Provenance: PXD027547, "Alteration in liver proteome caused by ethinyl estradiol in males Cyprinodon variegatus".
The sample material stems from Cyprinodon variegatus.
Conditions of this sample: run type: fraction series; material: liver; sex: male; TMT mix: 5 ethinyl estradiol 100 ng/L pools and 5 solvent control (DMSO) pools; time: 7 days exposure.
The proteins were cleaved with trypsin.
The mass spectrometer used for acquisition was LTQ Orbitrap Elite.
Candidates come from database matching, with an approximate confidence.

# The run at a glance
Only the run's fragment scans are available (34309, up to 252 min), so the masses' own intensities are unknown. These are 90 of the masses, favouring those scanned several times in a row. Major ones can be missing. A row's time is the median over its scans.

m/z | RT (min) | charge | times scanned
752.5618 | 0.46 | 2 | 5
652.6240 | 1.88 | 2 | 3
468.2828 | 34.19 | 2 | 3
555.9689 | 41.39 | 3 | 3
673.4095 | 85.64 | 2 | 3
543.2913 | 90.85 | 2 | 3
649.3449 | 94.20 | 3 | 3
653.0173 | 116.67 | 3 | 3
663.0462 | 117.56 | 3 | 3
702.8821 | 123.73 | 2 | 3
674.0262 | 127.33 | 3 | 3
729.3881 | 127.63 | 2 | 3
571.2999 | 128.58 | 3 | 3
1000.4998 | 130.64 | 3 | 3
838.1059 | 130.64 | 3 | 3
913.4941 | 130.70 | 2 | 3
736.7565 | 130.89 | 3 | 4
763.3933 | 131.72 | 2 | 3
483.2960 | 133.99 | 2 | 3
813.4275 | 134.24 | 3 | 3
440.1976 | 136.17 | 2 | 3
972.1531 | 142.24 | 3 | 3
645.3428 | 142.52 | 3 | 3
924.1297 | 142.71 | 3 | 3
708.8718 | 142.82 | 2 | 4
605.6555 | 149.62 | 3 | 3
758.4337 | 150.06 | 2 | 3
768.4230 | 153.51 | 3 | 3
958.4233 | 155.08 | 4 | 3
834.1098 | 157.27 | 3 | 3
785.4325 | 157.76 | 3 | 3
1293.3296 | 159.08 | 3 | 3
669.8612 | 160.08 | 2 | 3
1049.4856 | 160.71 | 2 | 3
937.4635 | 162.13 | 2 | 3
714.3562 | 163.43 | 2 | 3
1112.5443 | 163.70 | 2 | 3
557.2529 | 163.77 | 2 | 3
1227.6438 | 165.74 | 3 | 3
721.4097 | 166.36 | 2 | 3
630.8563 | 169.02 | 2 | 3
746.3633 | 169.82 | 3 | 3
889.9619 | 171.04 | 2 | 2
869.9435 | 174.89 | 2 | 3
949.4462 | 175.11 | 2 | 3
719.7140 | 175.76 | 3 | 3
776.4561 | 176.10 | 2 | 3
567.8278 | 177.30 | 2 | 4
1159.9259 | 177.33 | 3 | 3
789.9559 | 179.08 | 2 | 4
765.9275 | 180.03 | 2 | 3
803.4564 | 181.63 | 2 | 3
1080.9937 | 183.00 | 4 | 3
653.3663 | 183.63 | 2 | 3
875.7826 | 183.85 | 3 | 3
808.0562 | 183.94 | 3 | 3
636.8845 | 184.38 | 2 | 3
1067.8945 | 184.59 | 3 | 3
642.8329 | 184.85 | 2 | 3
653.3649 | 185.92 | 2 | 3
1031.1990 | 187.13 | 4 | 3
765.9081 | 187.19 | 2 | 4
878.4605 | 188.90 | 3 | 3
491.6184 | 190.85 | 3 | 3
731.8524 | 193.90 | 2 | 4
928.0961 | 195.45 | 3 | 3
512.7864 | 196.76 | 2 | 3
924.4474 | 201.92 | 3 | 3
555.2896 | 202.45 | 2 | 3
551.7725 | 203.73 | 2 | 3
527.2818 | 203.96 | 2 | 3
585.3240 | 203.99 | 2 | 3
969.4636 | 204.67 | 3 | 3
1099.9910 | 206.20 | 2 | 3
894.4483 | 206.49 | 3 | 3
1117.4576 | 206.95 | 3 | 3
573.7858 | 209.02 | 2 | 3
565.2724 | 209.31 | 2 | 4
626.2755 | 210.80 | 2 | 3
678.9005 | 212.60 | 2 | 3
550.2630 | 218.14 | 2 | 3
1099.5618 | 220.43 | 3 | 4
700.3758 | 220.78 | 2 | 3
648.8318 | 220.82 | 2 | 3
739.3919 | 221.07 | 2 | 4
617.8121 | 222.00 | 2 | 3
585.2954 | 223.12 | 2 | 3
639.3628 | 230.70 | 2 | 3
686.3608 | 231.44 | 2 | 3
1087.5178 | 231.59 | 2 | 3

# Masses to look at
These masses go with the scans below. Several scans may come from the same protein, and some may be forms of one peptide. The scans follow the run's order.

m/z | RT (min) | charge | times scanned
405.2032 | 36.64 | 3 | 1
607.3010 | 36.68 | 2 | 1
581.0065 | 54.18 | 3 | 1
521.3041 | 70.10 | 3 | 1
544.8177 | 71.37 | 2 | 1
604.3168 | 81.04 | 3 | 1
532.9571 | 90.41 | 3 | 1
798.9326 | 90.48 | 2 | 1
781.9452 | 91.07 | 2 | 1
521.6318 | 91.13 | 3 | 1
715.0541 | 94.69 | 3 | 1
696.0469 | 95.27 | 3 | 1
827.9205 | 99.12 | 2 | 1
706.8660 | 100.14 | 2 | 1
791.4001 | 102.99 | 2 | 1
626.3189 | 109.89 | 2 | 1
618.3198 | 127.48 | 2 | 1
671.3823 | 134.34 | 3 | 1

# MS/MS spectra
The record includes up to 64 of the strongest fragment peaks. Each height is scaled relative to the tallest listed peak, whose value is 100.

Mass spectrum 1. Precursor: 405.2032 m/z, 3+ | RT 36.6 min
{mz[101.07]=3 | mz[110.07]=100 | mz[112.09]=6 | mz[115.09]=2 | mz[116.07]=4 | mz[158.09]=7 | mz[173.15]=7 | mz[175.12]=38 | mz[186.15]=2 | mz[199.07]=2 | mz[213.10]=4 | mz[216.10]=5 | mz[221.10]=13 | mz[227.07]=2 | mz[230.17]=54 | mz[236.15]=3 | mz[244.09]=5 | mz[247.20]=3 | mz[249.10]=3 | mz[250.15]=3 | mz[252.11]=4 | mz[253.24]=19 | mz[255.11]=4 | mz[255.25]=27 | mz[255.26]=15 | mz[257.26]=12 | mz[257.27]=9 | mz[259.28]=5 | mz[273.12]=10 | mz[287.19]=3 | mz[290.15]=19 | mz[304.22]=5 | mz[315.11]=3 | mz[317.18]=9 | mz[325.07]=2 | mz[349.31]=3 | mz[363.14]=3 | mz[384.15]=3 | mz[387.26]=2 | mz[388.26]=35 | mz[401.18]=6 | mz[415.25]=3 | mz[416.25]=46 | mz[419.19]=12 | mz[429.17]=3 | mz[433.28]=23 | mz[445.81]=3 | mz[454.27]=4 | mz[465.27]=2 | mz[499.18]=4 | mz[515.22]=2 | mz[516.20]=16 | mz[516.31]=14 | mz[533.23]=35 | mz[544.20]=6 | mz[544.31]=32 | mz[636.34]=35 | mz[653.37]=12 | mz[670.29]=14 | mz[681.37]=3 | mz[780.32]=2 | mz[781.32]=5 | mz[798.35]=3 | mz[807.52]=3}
Match: [TMT6plex]-WQHNEDR
Probability correct: 99%
From: Transaldolase (A0A3Q2DC91)
Identified fragments: Imm-H 110.07, cleaved tag 230.17, b1 416.25, y1 175.12, y4 533.23, a1 388.26, b2 544.31, y2 290.15, y4-NH3 516.20, a2 516.31, y5 670.29, y3 419.19, a3 653.37, y2-NH3 273.12, y1-NH3 158.09, Imm-R-NH3 112.09, y3-H2O 401.18, int(NE-CO) 216.10, y6-NH3 781.32, int(NE) 244.09, int(HN) 252.11, Imm-Q 101.07, b3 681.37, y6 798.35, y4-H2O 515.22

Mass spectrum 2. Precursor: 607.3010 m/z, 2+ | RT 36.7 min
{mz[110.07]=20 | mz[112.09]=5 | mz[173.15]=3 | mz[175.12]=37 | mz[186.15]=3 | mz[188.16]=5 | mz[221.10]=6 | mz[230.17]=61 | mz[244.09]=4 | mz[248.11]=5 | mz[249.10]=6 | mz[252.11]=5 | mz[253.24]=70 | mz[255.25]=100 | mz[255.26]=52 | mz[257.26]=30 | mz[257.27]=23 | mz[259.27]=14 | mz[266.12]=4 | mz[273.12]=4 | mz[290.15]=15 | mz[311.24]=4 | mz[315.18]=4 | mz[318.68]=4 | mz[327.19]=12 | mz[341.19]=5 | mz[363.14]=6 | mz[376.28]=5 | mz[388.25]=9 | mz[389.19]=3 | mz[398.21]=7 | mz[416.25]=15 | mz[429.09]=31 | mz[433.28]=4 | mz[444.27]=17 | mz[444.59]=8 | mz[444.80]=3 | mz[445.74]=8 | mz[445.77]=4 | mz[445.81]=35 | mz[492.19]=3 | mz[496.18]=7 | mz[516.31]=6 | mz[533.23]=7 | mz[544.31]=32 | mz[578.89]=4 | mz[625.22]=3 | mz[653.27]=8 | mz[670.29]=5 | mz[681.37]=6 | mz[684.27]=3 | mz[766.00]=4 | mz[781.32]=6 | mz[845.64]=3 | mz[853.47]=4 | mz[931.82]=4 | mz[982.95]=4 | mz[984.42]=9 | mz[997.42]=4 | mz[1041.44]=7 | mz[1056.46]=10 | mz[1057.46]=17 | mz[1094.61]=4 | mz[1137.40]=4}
The same neutral mass as scan 1, in a different charge state and at about the same time. Recurring here: scan 1's b1, b2, b3, y1, y2, y4 and y5.
Match: [TMT6plex]-WQHNEDR
Probability correct: 99%
From: Transaldolase (A0A3Q2DC91)
Identified fragments: cleaved tag 230.17, y1 175.12, b2 544.31, Imm-H 110.07, y2 290.15, b1 416.25, a1 388.25, y5-NH3 653.27, y4 533.23, b4++ 398.21, int(HNED) 496.18, b3 681.37, a2 516.31, y6-NH3 781.32, y5 670.29, Imm-R-NH3 112.09, y2-NH3 273.12

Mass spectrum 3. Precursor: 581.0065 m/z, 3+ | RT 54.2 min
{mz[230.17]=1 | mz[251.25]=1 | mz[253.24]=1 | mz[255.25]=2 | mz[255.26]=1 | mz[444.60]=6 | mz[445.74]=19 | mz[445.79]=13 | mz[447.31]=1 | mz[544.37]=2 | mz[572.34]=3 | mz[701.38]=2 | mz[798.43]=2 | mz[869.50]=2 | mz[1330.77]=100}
Match: [TMT6plex]-RADEPVTAQPAK[TMT6plex]
Probability correct: 90%
From: LLGL scribble cell polarity complex component 2 (A0A3Q2DP60)
Identified fragments: b3 572.34, y3 544.37, b5 798.43, b4 701.38, y2 447.31, cleaved tag 230.17

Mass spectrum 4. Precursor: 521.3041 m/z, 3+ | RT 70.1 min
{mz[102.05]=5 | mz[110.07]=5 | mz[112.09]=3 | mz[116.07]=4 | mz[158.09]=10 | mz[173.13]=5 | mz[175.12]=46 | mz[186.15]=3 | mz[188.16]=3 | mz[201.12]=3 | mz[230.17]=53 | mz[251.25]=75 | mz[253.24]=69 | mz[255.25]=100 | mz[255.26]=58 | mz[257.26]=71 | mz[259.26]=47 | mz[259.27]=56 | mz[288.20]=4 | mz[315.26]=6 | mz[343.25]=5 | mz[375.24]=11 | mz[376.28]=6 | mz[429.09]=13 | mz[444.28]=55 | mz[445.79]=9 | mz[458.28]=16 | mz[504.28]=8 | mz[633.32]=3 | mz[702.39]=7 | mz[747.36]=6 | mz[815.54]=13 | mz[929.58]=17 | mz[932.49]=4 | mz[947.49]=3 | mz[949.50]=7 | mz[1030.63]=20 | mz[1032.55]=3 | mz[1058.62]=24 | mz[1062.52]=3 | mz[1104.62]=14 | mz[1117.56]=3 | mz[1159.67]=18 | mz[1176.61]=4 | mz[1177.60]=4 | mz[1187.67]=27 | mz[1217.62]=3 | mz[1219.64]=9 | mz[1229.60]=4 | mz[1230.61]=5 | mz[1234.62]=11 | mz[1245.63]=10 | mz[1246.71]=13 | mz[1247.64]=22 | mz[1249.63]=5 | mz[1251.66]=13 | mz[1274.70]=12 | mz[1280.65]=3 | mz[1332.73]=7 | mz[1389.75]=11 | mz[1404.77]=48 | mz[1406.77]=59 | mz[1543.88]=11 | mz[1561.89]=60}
Match: [TMT6plex]-LN[Deamidated]K[TMT6plex]NEESLR
Probability correct: 99%
From: Large ribosomal subunit protein uL29 (A0A3Q2D712)
Identified fragments: p 1561.89, cleaved tag 230.17, y1 175.12, b6 1187.67, b5 1058.62, a5 1030.63, a6 1159.67, b4 929.58, b2 458.28, y7 1104.62, b3 815.54, a7 1246.71, b7 1274.70, y3 375.24, y1-NH3 158.09, y8 1219.64, y4 504.28, a1 315.26, y6 747.36, b1 343.25, Imm-E 102.05, y2 288.20, Imm-R-NH3 112.09, y5 633.32

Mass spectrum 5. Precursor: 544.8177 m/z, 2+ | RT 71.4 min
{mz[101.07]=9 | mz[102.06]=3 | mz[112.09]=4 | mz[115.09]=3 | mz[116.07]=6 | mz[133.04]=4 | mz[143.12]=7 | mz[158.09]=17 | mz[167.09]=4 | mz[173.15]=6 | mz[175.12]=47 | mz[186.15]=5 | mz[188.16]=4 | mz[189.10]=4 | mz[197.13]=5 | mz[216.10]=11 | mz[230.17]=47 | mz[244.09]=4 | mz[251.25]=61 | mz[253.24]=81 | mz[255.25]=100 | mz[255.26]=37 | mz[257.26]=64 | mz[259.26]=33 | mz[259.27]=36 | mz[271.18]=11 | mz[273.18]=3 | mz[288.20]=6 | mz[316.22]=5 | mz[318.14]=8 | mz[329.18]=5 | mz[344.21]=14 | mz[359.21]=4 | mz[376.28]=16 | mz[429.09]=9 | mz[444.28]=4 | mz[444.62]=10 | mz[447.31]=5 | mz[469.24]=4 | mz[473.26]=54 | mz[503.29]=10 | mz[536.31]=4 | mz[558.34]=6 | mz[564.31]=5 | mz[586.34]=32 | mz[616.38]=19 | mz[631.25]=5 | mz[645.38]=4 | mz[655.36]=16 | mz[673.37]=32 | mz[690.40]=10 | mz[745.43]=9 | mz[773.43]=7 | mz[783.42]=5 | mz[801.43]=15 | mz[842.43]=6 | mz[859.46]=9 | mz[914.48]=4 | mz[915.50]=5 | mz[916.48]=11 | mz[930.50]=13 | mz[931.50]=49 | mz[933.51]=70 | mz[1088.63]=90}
Match: [TMT6plex]-NELSQLR
Probability correct: 99%
From: Large ribosomal subunit protein uL29 (A0A3Q2D712)
Identified fragments: p 1088.63, b2 473.26, cleaved tag 230.17, y1 175.12, b3 586.34, b4 673.37, y5 616.38, y1-NH3 158.09, b4-H2O 655.36, b5 801.43, b1 344.21, y2-NH3 271.18, y4 503.29, Imm-Q 101.07, y6 745.43, a5 773.43, y2 288.20, a3 558.34, a1 316.22, b5-H2O 783.42, int(LSQ) 329.18, Imm-R-NH3 112.09, a4 645.38, p-NH3++ 536.31, Imm-E 102.06

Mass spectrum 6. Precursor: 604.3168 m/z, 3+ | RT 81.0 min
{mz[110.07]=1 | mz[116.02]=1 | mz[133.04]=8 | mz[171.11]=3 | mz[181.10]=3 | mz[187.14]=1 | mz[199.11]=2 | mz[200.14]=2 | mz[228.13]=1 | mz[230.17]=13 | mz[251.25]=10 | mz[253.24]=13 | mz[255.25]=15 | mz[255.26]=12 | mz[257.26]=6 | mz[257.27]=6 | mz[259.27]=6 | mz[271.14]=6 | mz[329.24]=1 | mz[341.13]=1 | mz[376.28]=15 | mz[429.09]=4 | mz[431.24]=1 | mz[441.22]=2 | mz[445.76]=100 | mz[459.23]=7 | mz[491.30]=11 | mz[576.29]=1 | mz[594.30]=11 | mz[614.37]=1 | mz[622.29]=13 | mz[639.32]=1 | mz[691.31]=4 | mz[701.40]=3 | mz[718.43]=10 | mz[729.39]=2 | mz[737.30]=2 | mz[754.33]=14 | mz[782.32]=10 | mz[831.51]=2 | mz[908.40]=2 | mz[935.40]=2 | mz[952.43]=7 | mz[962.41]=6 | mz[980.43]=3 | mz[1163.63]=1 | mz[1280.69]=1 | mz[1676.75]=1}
Match: RNTSYC[Carbamidomethyl]PTINLDK[TMT6plex]
Probability correct: 99%
From: Large ribosomal subunit protein uL15 (A0A3Q2D335)
Identified fragments: y1 376.28, a6 754.33, cleaved tag 230.17, b5 622.29, y2 491.30, a5 594.30, y4 718.43, b6 782.32, Imm-C(cam) 133.04, b4 459.23, a8 952.43, b8-H2O 962.41, y4-NH3 701.40, b8 980.43, b4-H2O 441.22, y5 831.51, a4 431.24

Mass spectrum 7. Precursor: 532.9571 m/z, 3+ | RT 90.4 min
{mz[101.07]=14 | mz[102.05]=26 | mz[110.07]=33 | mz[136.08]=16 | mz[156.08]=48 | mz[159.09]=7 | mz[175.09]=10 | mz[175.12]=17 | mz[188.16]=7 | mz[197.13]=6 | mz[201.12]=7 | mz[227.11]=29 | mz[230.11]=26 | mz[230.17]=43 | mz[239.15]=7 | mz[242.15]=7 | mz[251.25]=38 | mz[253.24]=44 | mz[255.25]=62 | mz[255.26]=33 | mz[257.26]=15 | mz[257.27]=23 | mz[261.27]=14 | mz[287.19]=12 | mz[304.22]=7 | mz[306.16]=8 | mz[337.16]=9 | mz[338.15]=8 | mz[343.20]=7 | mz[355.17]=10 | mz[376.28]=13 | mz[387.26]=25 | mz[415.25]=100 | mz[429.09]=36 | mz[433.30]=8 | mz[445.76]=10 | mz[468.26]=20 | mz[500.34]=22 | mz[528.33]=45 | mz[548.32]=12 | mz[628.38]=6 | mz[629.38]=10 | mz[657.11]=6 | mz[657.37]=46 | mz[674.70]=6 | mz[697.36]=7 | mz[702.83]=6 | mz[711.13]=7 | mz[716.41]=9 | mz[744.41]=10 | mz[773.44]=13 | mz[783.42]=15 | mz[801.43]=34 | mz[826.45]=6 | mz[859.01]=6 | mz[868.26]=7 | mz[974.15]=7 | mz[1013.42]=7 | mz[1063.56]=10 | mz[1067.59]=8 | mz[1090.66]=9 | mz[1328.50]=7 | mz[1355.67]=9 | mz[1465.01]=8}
Match: [TMT6plex]-GQLESGVTQLQAH
Probability correct: 99%
From: Apolipoprotein A-IV (A0A3Q2CTA7)
Identified fragments: b2 415.25, y1 156.08, b4 657.37, b3 528.33, cleaved tag 230.17, b6 801.43, Imm-H 110.07, y2 227.11, Imm-E 102.05, int(TQ) 230.11, a2 387.26, a3 500.34, y4 468.26, b6-H2O 783.42, Imm-Q 101.07, a6 773.44, b1 287.19, b5 744.41, y3 355.17, a4 629.38, y3-H2O 337.16, a5 716.41, y3-NH3 338.15, int(TQL) 343.20, int(QL) 242.15, y6 697.36, int(VT) 201.12

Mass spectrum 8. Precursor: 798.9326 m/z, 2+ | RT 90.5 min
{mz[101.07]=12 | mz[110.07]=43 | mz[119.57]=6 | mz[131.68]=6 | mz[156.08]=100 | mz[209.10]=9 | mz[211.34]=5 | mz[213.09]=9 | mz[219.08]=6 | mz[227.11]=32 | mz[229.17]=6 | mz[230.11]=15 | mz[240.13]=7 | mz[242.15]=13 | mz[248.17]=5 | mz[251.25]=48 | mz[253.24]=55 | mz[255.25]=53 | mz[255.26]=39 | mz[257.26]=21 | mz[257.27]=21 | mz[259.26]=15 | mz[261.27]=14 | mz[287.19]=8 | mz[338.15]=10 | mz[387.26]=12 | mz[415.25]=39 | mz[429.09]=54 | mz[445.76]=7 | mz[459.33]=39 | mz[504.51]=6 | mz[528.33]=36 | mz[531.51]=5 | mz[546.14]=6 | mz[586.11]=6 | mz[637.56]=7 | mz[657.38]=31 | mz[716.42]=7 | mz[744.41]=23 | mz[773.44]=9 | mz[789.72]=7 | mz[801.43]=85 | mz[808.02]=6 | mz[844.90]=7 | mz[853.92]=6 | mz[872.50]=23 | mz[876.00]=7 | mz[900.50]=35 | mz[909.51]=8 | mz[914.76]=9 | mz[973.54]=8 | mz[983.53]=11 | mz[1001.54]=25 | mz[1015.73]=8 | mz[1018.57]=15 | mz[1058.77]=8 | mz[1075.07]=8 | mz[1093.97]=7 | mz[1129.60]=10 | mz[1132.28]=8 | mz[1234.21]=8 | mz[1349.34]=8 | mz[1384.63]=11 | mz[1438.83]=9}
Same neutral mass as scan 7, at another charge and at about the same time. Shared peaks include scan 7's b1, b2, b3, b4, b5, b6, y1 and y2.
Match: [TMT6plex]-GQLESGVTQLQAH
Probability correct: 99%
From: Apolipoprotein A-IV (A0A3Q2CTA7)
Identified fragments: y1 156.08, b6 801.43, Imm-H 110.07, b2 415.25, b3 528.33, b7 900.50, y2 227.11, b4 657.38, b8 1001.54, b5 744.41, a7 872.50, int(TQ) 230.11, int(QL) 242.15, Imm-Q 101.07, a2 387.26, y3-NH3 338.15, b9 1129.60, a6 773.44, y2-H2O 209.10, b1 287.19, a5 716.42

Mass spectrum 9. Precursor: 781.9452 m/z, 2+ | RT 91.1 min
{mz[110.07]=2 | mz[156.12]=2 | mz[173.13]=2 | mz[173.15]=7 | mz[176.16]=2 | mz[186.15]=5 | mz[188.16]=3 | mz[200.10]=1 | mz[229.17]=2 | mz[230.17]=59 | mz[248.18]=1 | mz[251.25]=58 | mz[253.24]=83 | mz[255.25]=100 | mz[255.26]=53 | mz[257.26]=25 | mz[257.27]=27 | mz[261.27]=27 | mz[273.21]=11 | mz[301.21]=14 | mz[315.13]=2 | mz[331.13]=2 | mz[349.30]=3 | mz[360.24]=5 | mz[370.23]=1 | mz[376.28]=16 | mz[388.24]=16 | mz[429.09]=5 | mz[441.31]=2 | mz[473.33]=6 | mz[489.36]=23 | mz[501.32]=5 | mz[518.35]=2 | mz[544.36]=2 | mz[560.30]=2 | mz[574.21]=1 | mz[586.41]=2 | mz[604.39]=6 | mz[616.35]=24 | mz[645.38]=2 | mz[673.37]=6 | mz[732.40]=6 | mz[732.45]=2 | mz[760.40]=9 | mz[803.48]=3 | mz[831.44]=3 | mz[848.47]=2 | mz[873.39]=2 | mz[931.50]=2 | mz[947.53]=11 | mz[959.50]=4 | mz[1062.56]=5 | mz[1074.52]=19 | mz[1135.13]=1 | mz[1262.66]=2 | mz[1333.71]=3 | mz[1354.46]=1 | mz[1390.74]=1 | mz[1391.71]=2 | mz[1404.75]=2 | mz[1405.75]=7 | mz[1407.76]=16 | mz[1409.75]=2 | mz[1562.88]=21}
Match: [TMT6plex]-ASLDGSAQDLK[TMT6plex]
Probability correct: 99%
From: Apolipoprotein A-IV (A0A3Q2CTA7)
Identified fragments: cleaved tag 230.17, b4 616.35, y2 489.36, p 1562.88, b9 1074.52, y1 376.28, b2 388.24, b1 301.21, a1 273.21, y7 947.53, b6 760.40, b5 673.37, a3 473.33, y3 604.39, b3 501.32, a2 360.24, y8 1062.56, b8 959.50, b7 831.44, y5 803.48, int(AQD) 315.13, y4 732.45, a8 931.50, int(DGSA) 331.13, a5 645.38, b2-H2O 370.23

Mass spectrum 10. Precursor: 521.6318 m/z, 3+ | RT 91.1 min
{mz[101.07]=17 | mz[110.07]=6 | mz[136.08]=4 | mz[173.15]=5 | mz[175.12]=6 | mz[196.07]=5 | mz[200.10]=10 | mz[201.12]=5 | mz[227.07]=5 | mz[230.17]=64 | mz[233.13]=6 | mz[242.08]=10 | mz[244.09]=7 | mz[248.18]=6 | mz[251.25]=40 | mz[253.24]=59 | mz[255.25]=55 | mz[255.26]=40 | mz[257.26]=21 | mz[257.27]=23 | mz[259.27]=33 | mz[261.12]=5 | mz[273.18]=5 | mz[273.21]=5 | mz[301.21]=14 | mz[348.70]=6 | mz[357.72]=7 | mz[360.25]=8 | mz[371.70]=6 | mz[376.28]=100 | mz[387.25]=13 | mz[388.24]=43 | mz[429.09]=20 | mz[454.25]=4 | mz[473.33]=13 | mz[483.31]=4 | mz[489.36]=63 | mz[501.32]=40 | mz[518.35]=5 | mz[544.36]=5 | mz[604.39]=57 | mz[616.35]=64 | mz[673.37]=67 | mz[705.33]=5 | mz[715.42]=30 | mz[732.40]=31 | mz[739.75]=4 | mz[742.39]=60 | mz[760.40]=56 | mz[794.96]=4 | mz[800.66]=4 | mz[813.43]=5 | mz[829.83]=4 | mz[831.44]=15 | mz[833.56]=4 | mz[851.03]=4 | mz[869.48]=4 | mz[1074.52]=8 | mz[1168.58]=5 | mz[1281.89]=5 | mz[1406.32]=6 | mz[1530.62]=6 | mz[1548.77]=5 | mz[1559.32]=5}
The same neutral mass as scan 9, at another charge and at about the same time. The peaks in common include that scan's b4, b5, b6, b7, b9, y1, y2 and y3.
Match: [TMT6plex]-ASLDGSAQDLK[TMT6plex]
Probability correct: 99%
From: Apolipoprotein A-IV (A0A3Q2CTA7)
Identified fragments: y1 376.28, b5 673.37, b4 616.35, cleaved tag 230.17, y2 489.36, b6-H2O 742.39, y3 604.39, b6 760.40, b2 388.24, b3 501.32, y4-NH3 715.42, Imm-Q 101.07, b7 831.44, b1 301.21, a3 473.33, int(AQ) 200.10, b9 1074.52, a2 360.25, y4-H2O++ 357.72, int(QD) 244.09, a1 273.21, int(SL) 201.12, b7-H2O 813.43, b3-H2O 483.31

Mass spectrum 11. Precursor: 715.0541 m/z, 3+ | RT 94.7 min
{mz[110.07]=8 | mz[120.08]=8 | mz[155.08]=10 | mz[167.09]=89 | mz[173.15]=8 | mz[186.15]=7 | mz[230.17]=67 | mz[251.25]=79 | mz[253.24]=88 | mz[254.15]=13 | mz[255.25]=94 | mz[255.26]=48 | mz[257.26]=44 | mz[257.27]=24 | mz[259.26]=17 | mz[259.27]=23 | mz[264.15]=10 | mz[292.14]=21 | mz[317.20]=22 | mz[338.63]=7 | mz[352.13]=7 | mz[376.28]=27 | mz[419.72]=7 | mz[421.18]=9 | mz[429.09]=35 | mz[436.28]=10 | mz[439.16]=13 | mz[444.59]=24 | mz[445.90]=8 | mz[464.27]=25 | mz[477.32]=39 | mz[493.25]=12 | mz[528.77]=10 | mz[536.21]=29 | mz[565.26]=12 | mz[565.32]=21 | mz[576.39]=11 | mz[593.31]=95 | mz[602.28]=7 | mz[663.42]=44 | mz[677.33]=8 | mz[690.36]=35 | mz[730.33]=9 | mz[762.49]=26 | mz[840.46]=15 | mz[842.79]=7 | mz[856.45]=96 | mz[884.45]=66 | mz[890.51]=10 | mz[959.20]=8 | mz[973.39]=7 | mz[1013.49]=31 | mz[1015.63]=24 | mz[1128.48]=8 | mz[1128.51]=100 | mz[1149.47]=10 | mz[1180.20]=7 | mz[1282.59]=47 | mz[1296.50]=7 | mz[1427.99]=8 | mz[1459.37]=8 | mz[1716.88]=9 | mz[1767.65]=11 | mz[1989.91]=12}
Match: [TMT6plex]-SFEPH[Carbamidomethyl]EDPGVVSVTK[TMT6plex]
Probability correct: 75%
From: Transaldolase (A0A3Q2DC91), if the peptide is right
Identified fragments: b7 1128.51, a5 856.45, b3 593.31, cleaved tag 230.17, b5 884.45, b9 1282.59, y4 663.42, y2 477.32, b4 690.36, b6 1013.49, int(PH[Carbamidomethyl]ED) 536.21, y1 376.28, y5 762.49, b2 464.27, y8 1015.63, b1 317.20, a3 565.32, int(PGV) 254.15, int(H[Carbamidomethyl]ED) 439.16, y3 576.39, a2 436.28, int(EPH[Carbamidomethyl]) 421.18, Imm-H 110.07, Imm-F 120.08

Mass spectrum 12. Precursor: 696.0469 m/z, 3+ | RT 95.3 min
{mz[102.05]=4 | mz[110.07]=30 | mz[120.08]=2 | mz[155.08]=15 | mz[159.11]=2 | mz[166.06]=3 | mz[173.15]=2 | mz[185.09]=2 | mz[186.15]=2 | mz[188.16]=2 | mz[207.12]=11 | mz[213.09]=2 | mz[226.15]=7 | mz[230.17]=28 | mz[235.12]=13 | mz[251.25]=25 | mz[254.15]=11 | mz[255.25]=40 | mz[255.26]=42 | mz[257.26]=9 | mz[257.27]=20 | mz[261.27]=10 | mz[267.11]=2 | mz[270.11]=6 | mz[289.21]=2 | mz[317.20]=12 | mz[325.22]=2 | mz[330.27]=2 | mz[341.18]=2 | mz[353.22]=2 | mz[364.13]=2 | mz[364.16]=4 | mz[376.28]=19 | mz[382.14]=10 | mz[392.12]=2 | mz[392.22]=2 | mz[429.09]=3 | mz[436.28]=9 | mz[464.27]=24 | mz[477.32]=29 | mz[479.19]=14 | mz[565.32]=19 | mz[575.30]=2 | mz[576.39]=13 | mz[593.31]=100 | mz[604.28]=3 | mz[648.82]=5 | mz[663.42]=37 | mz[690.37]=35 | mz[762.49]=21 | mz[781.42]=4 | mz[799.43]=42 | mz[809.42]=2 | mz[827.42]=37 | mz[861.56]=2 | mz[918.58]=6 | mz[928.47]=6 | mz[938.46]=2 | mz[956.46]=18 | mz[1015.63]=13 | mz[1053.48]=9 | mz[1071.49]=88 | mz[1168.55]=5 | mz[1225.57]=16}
Match: [TMT6plex]-SFEPHEDPGVVSVTK[TMT6plex]
Probability correct: 99%
From: Transaldolase (A0A3Q2DC91)
Identified fragments: b3 593.31, b7 1071.49, a5 799.43, b5 827.42, y4 663.42, b4 690.37, Imm-H 110.07, y2 477.32, cleaved tag 230.17, b2 464.27, y5 762.49, a3 565.32, y1 376.28, b6 956.46, b9 1225.57, int(PG) 155.08, int(PHED) 479.19, int(PH) 235.12, y8 1015.63, y3 576.39, b1 317.20, int(PGV) 254.15, int(PH-CO) 207.12, int(HED) 382.14, b7-H2O 1053.48, a2 436.28, a6 928.47, int(DPG) 270.11, y7 918.58, b8 1168.55, Imm-E 102.05, int(EPH) 364.16, b9-H2O++ 604.28, y6 861.56, int(HE) 267.11, int(HED-H2O) 364.13, int(DP) 213.09, b3-H2O 575.30, a1 289.21, b6-H2O 938.46, Imm-F 120.08, int(PGVV) 353.22, int(DP-CO) 185.09, b5-H2O 809.42

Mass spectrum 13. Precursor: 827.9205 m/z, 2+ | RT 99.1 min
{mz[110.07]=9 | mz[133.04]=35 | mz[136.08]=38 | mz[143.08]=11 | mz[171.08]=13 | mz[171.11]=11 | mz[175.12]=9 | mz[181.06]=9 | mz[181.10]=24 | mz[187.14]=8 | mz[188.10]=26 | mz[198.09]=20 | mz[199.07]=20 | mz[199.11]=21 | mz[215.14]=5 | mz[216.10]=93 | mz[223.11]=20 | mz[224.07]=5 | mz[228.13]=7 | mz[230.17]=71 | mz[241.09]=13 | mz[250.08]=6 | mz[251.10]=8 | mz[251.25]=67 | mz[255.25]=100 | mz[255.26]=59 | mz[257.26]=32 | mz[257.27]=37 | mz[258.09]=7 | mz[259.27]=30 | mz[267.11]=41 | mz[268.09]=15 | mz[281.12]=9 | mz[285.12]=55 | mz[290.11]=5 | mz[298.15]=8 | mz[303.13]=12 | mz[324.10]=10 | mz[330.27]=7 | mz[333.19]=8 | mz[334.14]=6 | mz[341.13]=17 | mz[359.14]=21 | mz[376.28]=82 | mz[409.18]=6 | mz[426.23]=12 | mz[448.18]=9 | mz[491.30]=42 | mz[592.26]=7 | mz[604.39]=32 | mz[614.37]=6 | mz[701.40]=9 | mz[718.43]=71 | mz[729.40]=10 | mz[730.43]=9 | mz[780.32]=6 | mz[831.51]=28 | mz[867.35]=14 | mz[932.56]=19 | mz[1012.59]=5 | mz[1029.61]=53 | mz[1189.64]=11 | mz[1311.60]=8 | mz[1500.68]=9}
Compared with scan 6, the neutral mass is about 156.10 Da lighter. The peaks in common include that scan's y1, y2, y4 and y5. Moved by the same mass: that scan's b4 to 303.13 (b3 here).
Match: NTSYC[Carbamidomethyl]PTINLDK[TMT6plex]
Probability correct: 99%
From: Large ribosomal subunit protein uL15 (A0A3Q2D335)
Identified fragments: b2 216.10, y1 376.28, cleaved tag 230.17, y4 718.43, b3-H2O 285.12, y7 1029.61, y2 491.30, Imm-Y 136.08, Imm-C(cam) 133.04, y3 604.39, y5 831.51, a2 188.10, int(PT-H2O) 181.10, int(C[Carbamidomethyl]PT) 359.14, int(PT) 199.11, int(SY-CO) 223.11, b2-H2O 198.09, b2-NH3 199.07, y6 932.56, int(C[Carbamidomethyl]PT-H2O) 341.13, int(PTIN) 426.23, b3 303.13, y8 1189.64, int(PT-CO) 171.11, int(YC[Carbamidomethyl]) 324.10, b4-H2O 448.18, y4-NH3 701.40, int(TI-CO) 187.14, int(SY) 251.10, int(C[Carbamidomethyl]P) 258.09, int(IN) 228.13, int(TI) 215.14, y7-NH3 1012.59

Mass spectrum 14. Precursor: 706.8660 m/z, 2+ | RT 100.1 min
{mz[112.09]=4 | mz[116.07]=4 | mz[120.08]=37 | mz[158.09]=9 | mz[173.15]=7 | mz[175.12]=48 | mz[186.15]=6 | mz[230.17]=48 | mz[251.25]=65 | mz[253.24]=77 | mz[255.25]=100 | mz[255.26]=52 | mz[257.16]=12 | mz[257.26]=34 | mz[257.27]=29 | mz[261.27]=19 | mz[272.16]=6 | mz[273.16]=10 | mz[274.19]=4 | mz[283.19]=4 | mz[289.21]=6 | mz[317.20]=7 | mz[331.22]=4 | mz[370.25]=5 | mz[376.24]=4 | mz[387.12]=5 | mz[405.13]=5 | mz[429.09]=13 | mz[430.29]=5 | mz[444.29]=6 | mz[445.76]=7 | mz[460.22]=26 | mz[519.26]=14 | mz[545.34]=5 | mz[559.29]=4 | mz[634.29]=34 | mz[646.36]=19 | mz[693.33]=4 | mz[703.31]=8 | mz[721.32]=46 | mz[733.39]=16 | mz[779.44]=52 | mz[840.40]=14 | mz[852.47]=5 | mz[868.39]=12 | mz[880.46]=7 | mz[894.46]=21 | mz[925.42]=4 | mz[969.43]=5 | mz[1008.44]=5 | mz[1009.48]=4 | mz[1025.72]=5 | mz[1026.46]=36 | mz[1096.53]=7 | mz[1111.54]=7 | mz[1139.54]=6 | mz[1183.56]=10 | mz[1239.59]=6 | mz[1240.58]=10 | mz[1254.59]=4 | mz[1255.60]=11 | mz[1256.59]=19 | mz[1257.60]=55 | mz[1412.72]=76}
Match: [TMT6plex]-SSDDSFTGLVR
Probability correct: 99%
From: LLGL scribble cell polarity complex component 2 (A0A3Q2DP60)
Identified fragments: p 1412.72, y7 779.44, y1 175.12, cleaved tag 230.17, b5 721.32, Imm-F 120.08, b8 1026.46, b4 634.29, y8 894.46, a6 840.40, b3 519.26, b6 868.39, y2-NH3 257.16, y1-NH3 158.09, b5-H2O 703.31, b1 317.20, y10 1096.53, a9 1111.54, y4 444.29, a1 289.21, b9 1139.54, int(TGL) 272.16, y3-NH3 370.25, b8-H2O 1008.44, b7 969.43, int(SDDS) 405.13, y5 545.34, a5 693.33, a2 376.24, Imm-R-NH3 112.09, y2 274.19, y9 1009.48

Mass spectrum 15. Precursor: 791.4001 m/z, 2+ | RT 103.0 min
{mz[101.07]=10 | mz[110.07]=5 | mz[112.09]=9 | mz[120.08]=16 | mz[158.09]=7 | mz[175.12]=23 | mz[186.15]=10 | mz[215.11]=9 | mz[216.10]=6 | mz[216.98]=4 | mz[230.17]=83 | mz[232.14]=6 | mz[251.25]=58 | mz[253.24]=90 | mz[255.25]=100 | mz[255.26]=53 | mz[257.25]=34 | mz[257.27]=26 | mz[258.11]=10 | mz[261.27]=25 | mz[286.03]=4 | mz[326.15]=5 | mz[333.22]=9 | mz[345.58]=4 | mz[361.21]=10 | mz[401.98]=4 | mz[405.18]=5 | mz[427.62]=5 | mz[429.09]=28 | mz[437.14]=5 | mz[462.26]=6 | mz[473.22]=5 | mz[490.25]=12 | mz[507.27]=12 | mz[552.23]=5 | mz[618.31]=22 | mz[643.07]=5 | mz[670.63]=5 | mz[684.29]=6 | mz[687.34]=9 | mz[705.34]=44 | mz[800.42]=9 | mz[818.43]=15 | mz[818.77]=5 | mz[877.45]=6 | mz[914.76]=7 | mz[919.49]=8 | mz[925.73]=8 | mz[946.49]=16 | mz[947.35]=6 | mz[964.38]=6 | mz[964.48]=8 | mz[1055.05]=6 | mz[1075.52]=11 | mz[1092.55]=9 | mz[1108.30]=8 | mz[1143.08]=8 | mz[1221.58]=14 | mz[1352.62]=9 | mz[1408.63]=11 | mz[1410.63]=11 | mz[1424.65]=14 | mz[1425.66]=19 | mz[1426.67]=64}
Match: [TMT6plex]-MEQSLQEFQGR
Probability correct: 99%
From: Apolipoprotein A-IV (A0A3Q2CTA7)
Identified fragments: cleaved tag 230.17, b4 705.34, y1 175.12, b3 618.31, Imm-F 120.08, b6 946.49, b5 818.43, y10 1221.58, y4 507.27, b2 490.25, b7 1075.52, b1 361.21, Imm-Q 101.07, Imm-R-NH3 112.09, y9 1092.55, a1 333.22, y2-NH3 215.11, b4-H2O 687.34, b5-H2O 800.42, y8 964.48, y1-NH3 158.09, a2 462.26, y2 232.14, y7 877.45, int(QEF) 405.18

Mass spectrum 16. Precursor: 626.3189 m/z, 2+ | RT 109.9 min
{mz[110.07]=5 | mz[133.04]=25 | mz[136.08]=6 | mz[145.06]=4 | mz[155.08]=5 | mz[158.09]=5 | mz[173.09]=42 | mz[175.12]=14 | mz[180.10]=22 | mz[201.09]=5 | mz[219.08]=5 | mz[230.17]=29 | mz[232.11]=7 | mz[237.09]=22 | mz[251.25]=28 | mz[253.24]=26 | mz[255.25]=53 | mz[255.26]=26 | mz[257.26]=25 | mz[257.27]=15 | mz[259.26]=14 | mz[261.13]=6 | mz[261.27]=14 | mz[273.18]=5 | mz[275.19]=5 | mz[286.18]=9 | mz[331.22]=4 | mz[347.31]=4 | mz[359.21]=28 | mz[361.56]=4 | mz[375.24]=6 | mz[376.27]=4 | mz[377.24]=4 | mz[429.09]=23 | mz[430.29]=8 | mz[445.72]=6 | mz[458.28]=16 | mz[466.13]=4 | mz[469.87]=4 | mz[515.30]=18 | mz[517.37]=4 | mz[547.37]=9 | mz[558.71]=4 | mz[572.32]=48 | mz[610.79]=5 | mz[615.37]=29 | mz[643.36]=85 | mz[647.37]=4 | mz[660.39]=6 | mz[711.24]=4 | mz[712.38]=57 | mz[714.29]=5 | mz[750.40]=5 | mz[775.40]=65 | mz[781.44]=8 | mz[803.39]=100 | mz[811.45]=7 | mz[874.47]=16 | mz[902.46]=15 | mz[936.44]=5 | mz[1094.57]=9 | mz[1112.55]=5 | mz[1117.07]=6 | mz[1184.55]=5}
Match: [TMT6plex]-EVGGAC[Carbamidomethyl]VLM[Oxidation]A
Probability correct: 99%
From: Large ribosomal subunit protein uL15 (A0A3Q2D335)
Identified fragments: b6 803.39, b5 643.36, a6 775.40, b4 572.32, y2-CH4SO 173.09, a5 615.37, cleaved tag 230.17, b1 359.21, Imm-C(cam) 133.04, y2 237.09, b3 515.30, b2 458.28, a7 874.47, b7 902.46, y3-CH4SO 286.18, a2 430.29, y2-H2O 219.08, a1 331.22

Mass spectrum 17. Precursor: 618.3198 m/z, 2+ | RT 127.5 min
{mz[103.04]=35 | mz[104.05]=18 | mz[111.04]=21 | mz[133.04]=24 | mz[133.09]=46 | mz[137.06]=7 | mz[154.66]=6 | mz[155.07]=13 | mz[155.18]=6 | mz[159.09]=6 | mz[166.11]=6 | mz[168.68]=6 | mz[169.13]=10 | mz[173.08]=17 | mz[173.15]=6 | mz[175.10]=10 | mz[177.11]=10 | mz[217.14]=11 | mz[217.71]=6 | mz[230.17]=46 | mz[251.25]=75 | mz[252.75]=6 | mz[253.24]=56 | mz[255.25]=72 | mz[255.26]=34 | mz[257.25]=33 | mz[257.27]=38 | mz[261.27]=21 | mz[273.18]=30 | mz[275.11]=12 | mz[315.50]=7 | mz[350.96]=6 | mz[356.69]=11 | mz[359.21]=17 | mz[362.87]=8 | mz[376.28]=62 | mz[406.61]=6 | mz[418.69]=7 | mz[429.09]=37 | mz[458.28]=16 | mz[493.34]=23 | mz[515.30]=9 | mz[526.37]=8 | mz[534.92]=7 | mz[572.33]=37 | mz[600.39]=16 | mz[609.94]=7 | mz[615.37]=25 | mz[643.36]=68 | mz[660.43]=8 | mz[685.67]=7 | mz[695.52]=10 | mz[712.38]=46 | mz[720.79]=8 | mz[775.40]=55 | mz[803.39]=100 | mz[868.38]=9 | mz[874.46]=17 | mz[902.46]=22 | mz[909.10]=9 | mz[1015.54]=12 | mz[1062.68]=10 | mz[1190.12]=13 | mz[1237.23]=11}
Against scan 16, the neutral mass is about 16.00 Da lighter. Recurring here: scan 16's b1, b2, b3, b4, b5, b6 and b7.
Match: [TMT6plex]-EVGGAC[Carbamidomethyl]VLMA
Probability correct: 99%
From: Large ribosomal subunit protein uL15 (A0A3Q2D335)
Identified fragments: b6 803.39, b5 643.36, a6 775.40, cleaved tag 230.17, b4 572.33, a5 615.37, Imm-C(cam) 133.04, b7 902.46, Imm-M 104.05, b1 359.21, a7 874.46, b2 458.28, b8 1015.54, b3 515.30

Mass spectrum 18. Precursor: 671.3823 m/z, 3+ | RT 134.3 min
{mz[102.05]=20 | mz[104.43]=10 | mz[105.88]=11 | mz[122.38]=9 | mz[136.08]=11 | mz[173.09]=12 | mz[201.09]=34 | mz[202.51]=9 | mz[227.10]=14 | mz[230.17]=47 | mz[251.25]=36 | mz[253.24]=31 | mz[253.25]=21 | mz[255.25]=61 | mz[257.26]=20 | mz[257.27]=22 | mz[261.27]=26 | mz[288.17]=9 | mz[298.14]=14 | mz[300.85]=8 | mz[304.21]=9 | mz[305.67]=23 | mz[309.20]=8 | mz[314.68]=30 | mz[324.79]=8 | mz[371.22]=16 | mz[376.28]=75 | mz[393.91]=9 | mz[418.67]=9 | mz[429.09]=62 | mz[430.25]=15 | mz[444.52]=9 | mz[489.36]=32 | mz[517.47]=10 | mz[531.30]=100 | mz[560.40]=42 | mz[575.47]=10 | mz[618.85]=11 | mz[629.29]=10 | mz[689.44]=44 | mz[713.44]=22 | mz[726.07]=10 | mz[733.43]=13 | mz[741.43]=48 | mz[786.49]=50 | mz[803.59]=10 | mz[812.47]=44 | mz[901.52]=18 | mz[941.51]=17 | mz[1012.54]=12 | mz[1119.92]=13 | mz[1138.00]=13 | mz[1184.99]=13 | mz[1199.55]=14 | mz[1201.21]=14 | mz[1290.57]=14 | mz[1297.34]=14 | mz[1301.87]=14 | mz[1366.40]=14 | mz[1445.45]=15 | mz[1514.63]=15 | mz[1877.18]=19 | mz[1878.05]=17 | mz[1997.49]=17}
Match: [TMT6plex]-EATPLAEAVDPEALK[TMT6plex]
Probability correct: 99%
From: Apolipoprotein A-IV (A0A3Q2CTA7)
Identified fragments: b3 531.30, y1 376.28, y5 786.49, b5 741.43, cleaved tag 230.17, b6 812.47, y4 689.44, y3 560.40, y2 489.36, a5 713.44, Imm-E 102.05, y6 901.52, b7 941.51, b2 430.25, int(PEA) 298.14, b8 1012.54

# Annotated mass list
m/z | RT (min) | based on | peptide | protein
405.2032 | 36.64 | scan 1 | [TMT6plex]-WQHNEDR | Transaldolase (A0A3Q2DC91)
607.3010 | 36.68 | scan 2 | [TMT6plex]-WQHNEDR | Transaldolase (A0A3Q2DC91)
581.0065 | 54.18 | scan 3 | [TMT6plex]-RADEPVTAQPAK[TMT6plex] | LLGL scribble cell polarity complex component 2 (A0A3Q2DP60)
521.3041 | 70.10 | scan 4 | [TMT6plex]-LN[Deamidated]K[TMT6plex]NEESLR | Large ribosomal subunit protein uL29 (A0A3Q2D712)
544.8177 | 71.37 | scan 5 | [TMT6plex]-NELSQLR | Large ribosomal subunit protein uL29 (A0A3Q2D712)
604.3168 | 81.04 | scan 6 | RNTSYC[Carbamidomethyl]PTINLDK[TMT6plex] | Large ribosomal subunit protein uL15 (A0A3Q2D335)
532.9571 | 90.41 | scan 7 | [TMT6plex]-GQLESGVTQLQAH | Apolipoprotein A-IV (A0A3Q2CTA7)
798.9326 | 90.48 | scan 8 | [TMT6plex]-GQLESGVTQLQAH | Apolipoprotein A-IV (A0A3Q2CTA7)
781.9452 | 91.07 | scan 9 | [TMT6plex]-ASLDGSAQDLK[TMT6plex] | Apolipoprotein A-IV (A0A3Q2CTA7)
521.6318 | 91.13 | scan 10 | [TMT6plex]-ASLDGSAQDLK[TMT6plex] | Apolipoprotein A-IV (A0A3Q2CTA7)
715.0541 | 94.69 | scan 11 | [TMT6plex]-SFEPH[Carbamidomethyl]EDPGVVSVTK[TMT6plex] (uncertain) | Transaldolase (A0A3Q2DC91), if the peptide is right
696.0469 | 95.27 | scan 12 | [TMT6plex]-SFEPHEDPGVVSVTK[TMT6plex] | Transaldolase (A0A3Q2DC91)
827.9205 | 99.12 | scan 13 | NTSYC[Carbamidomethyl]PTINLDK[TMT6plex] | Large ribosomal subunit protein uL15 (A0A3Q2D335)
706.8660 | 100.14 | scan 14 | [TMT6plex]-SSDDSFTGLVR | LLGL scribble cell polarity complex component 2 (A0A3Q2DP60)
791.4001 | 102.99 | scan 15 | [TMT6plex]-MEQSLQEFQGR | Apolipoprotein A-IV (A0A3Q2CTA7)
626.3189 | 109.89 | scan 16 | [TMT6plex]-EVGGAC[Carbamidomethyl]VLM[Oxidation]A | Large ribosomal subunit protein uL15 (A0A3Q2D335)
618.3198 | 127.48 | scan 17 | [TMT6plex]-EVGGAC[Carbamidomethyl]VLMA | Large ribosomal subunit protein uL15 (A0A3Q2D335)
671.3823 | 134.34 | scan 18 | [TMT6plex]-EATPLAEAVDPEALK[TMT6plex] | Apolipoprotein A-IV (A0A3Q2CTA7)

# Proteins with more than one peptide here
- Scans 1, 2 and 12: 2 peptides of Transaldolase (A0A3Q2DC91). These scans cover residues 206-220 and 297-303 of its 375 residues. Scan 11 may belong here too.
- Scans 3 and 14: 2 peptides of LLGL scribble cell polarity complex component 2 (A0A3Q2DP60). These scans cover residues 618-628 and 669-680 of its 881 residues.
- Scans 4 and 5: 2 peptides of Large ribosomal subunit protein uL29 (A0A3Q2D712). These scans cover residues 28-34 and 97-105 of its 125 residues.
- Scans 6, 13, 16 and 17: 3 peptides of Large ribosomal subunit protein uL15 (A0A3Q2D335). These scans cover residues 65-77 and 139-148 of its 148 residues.
- Scans 7, 8, 9, 10, 15 and 18: 4 peptides of Apolipoprotein A-IV (A0A3Q2CTA7). These scans cover residues 137-151, 163-175, 187-197 and 229-239 of its 254 residues.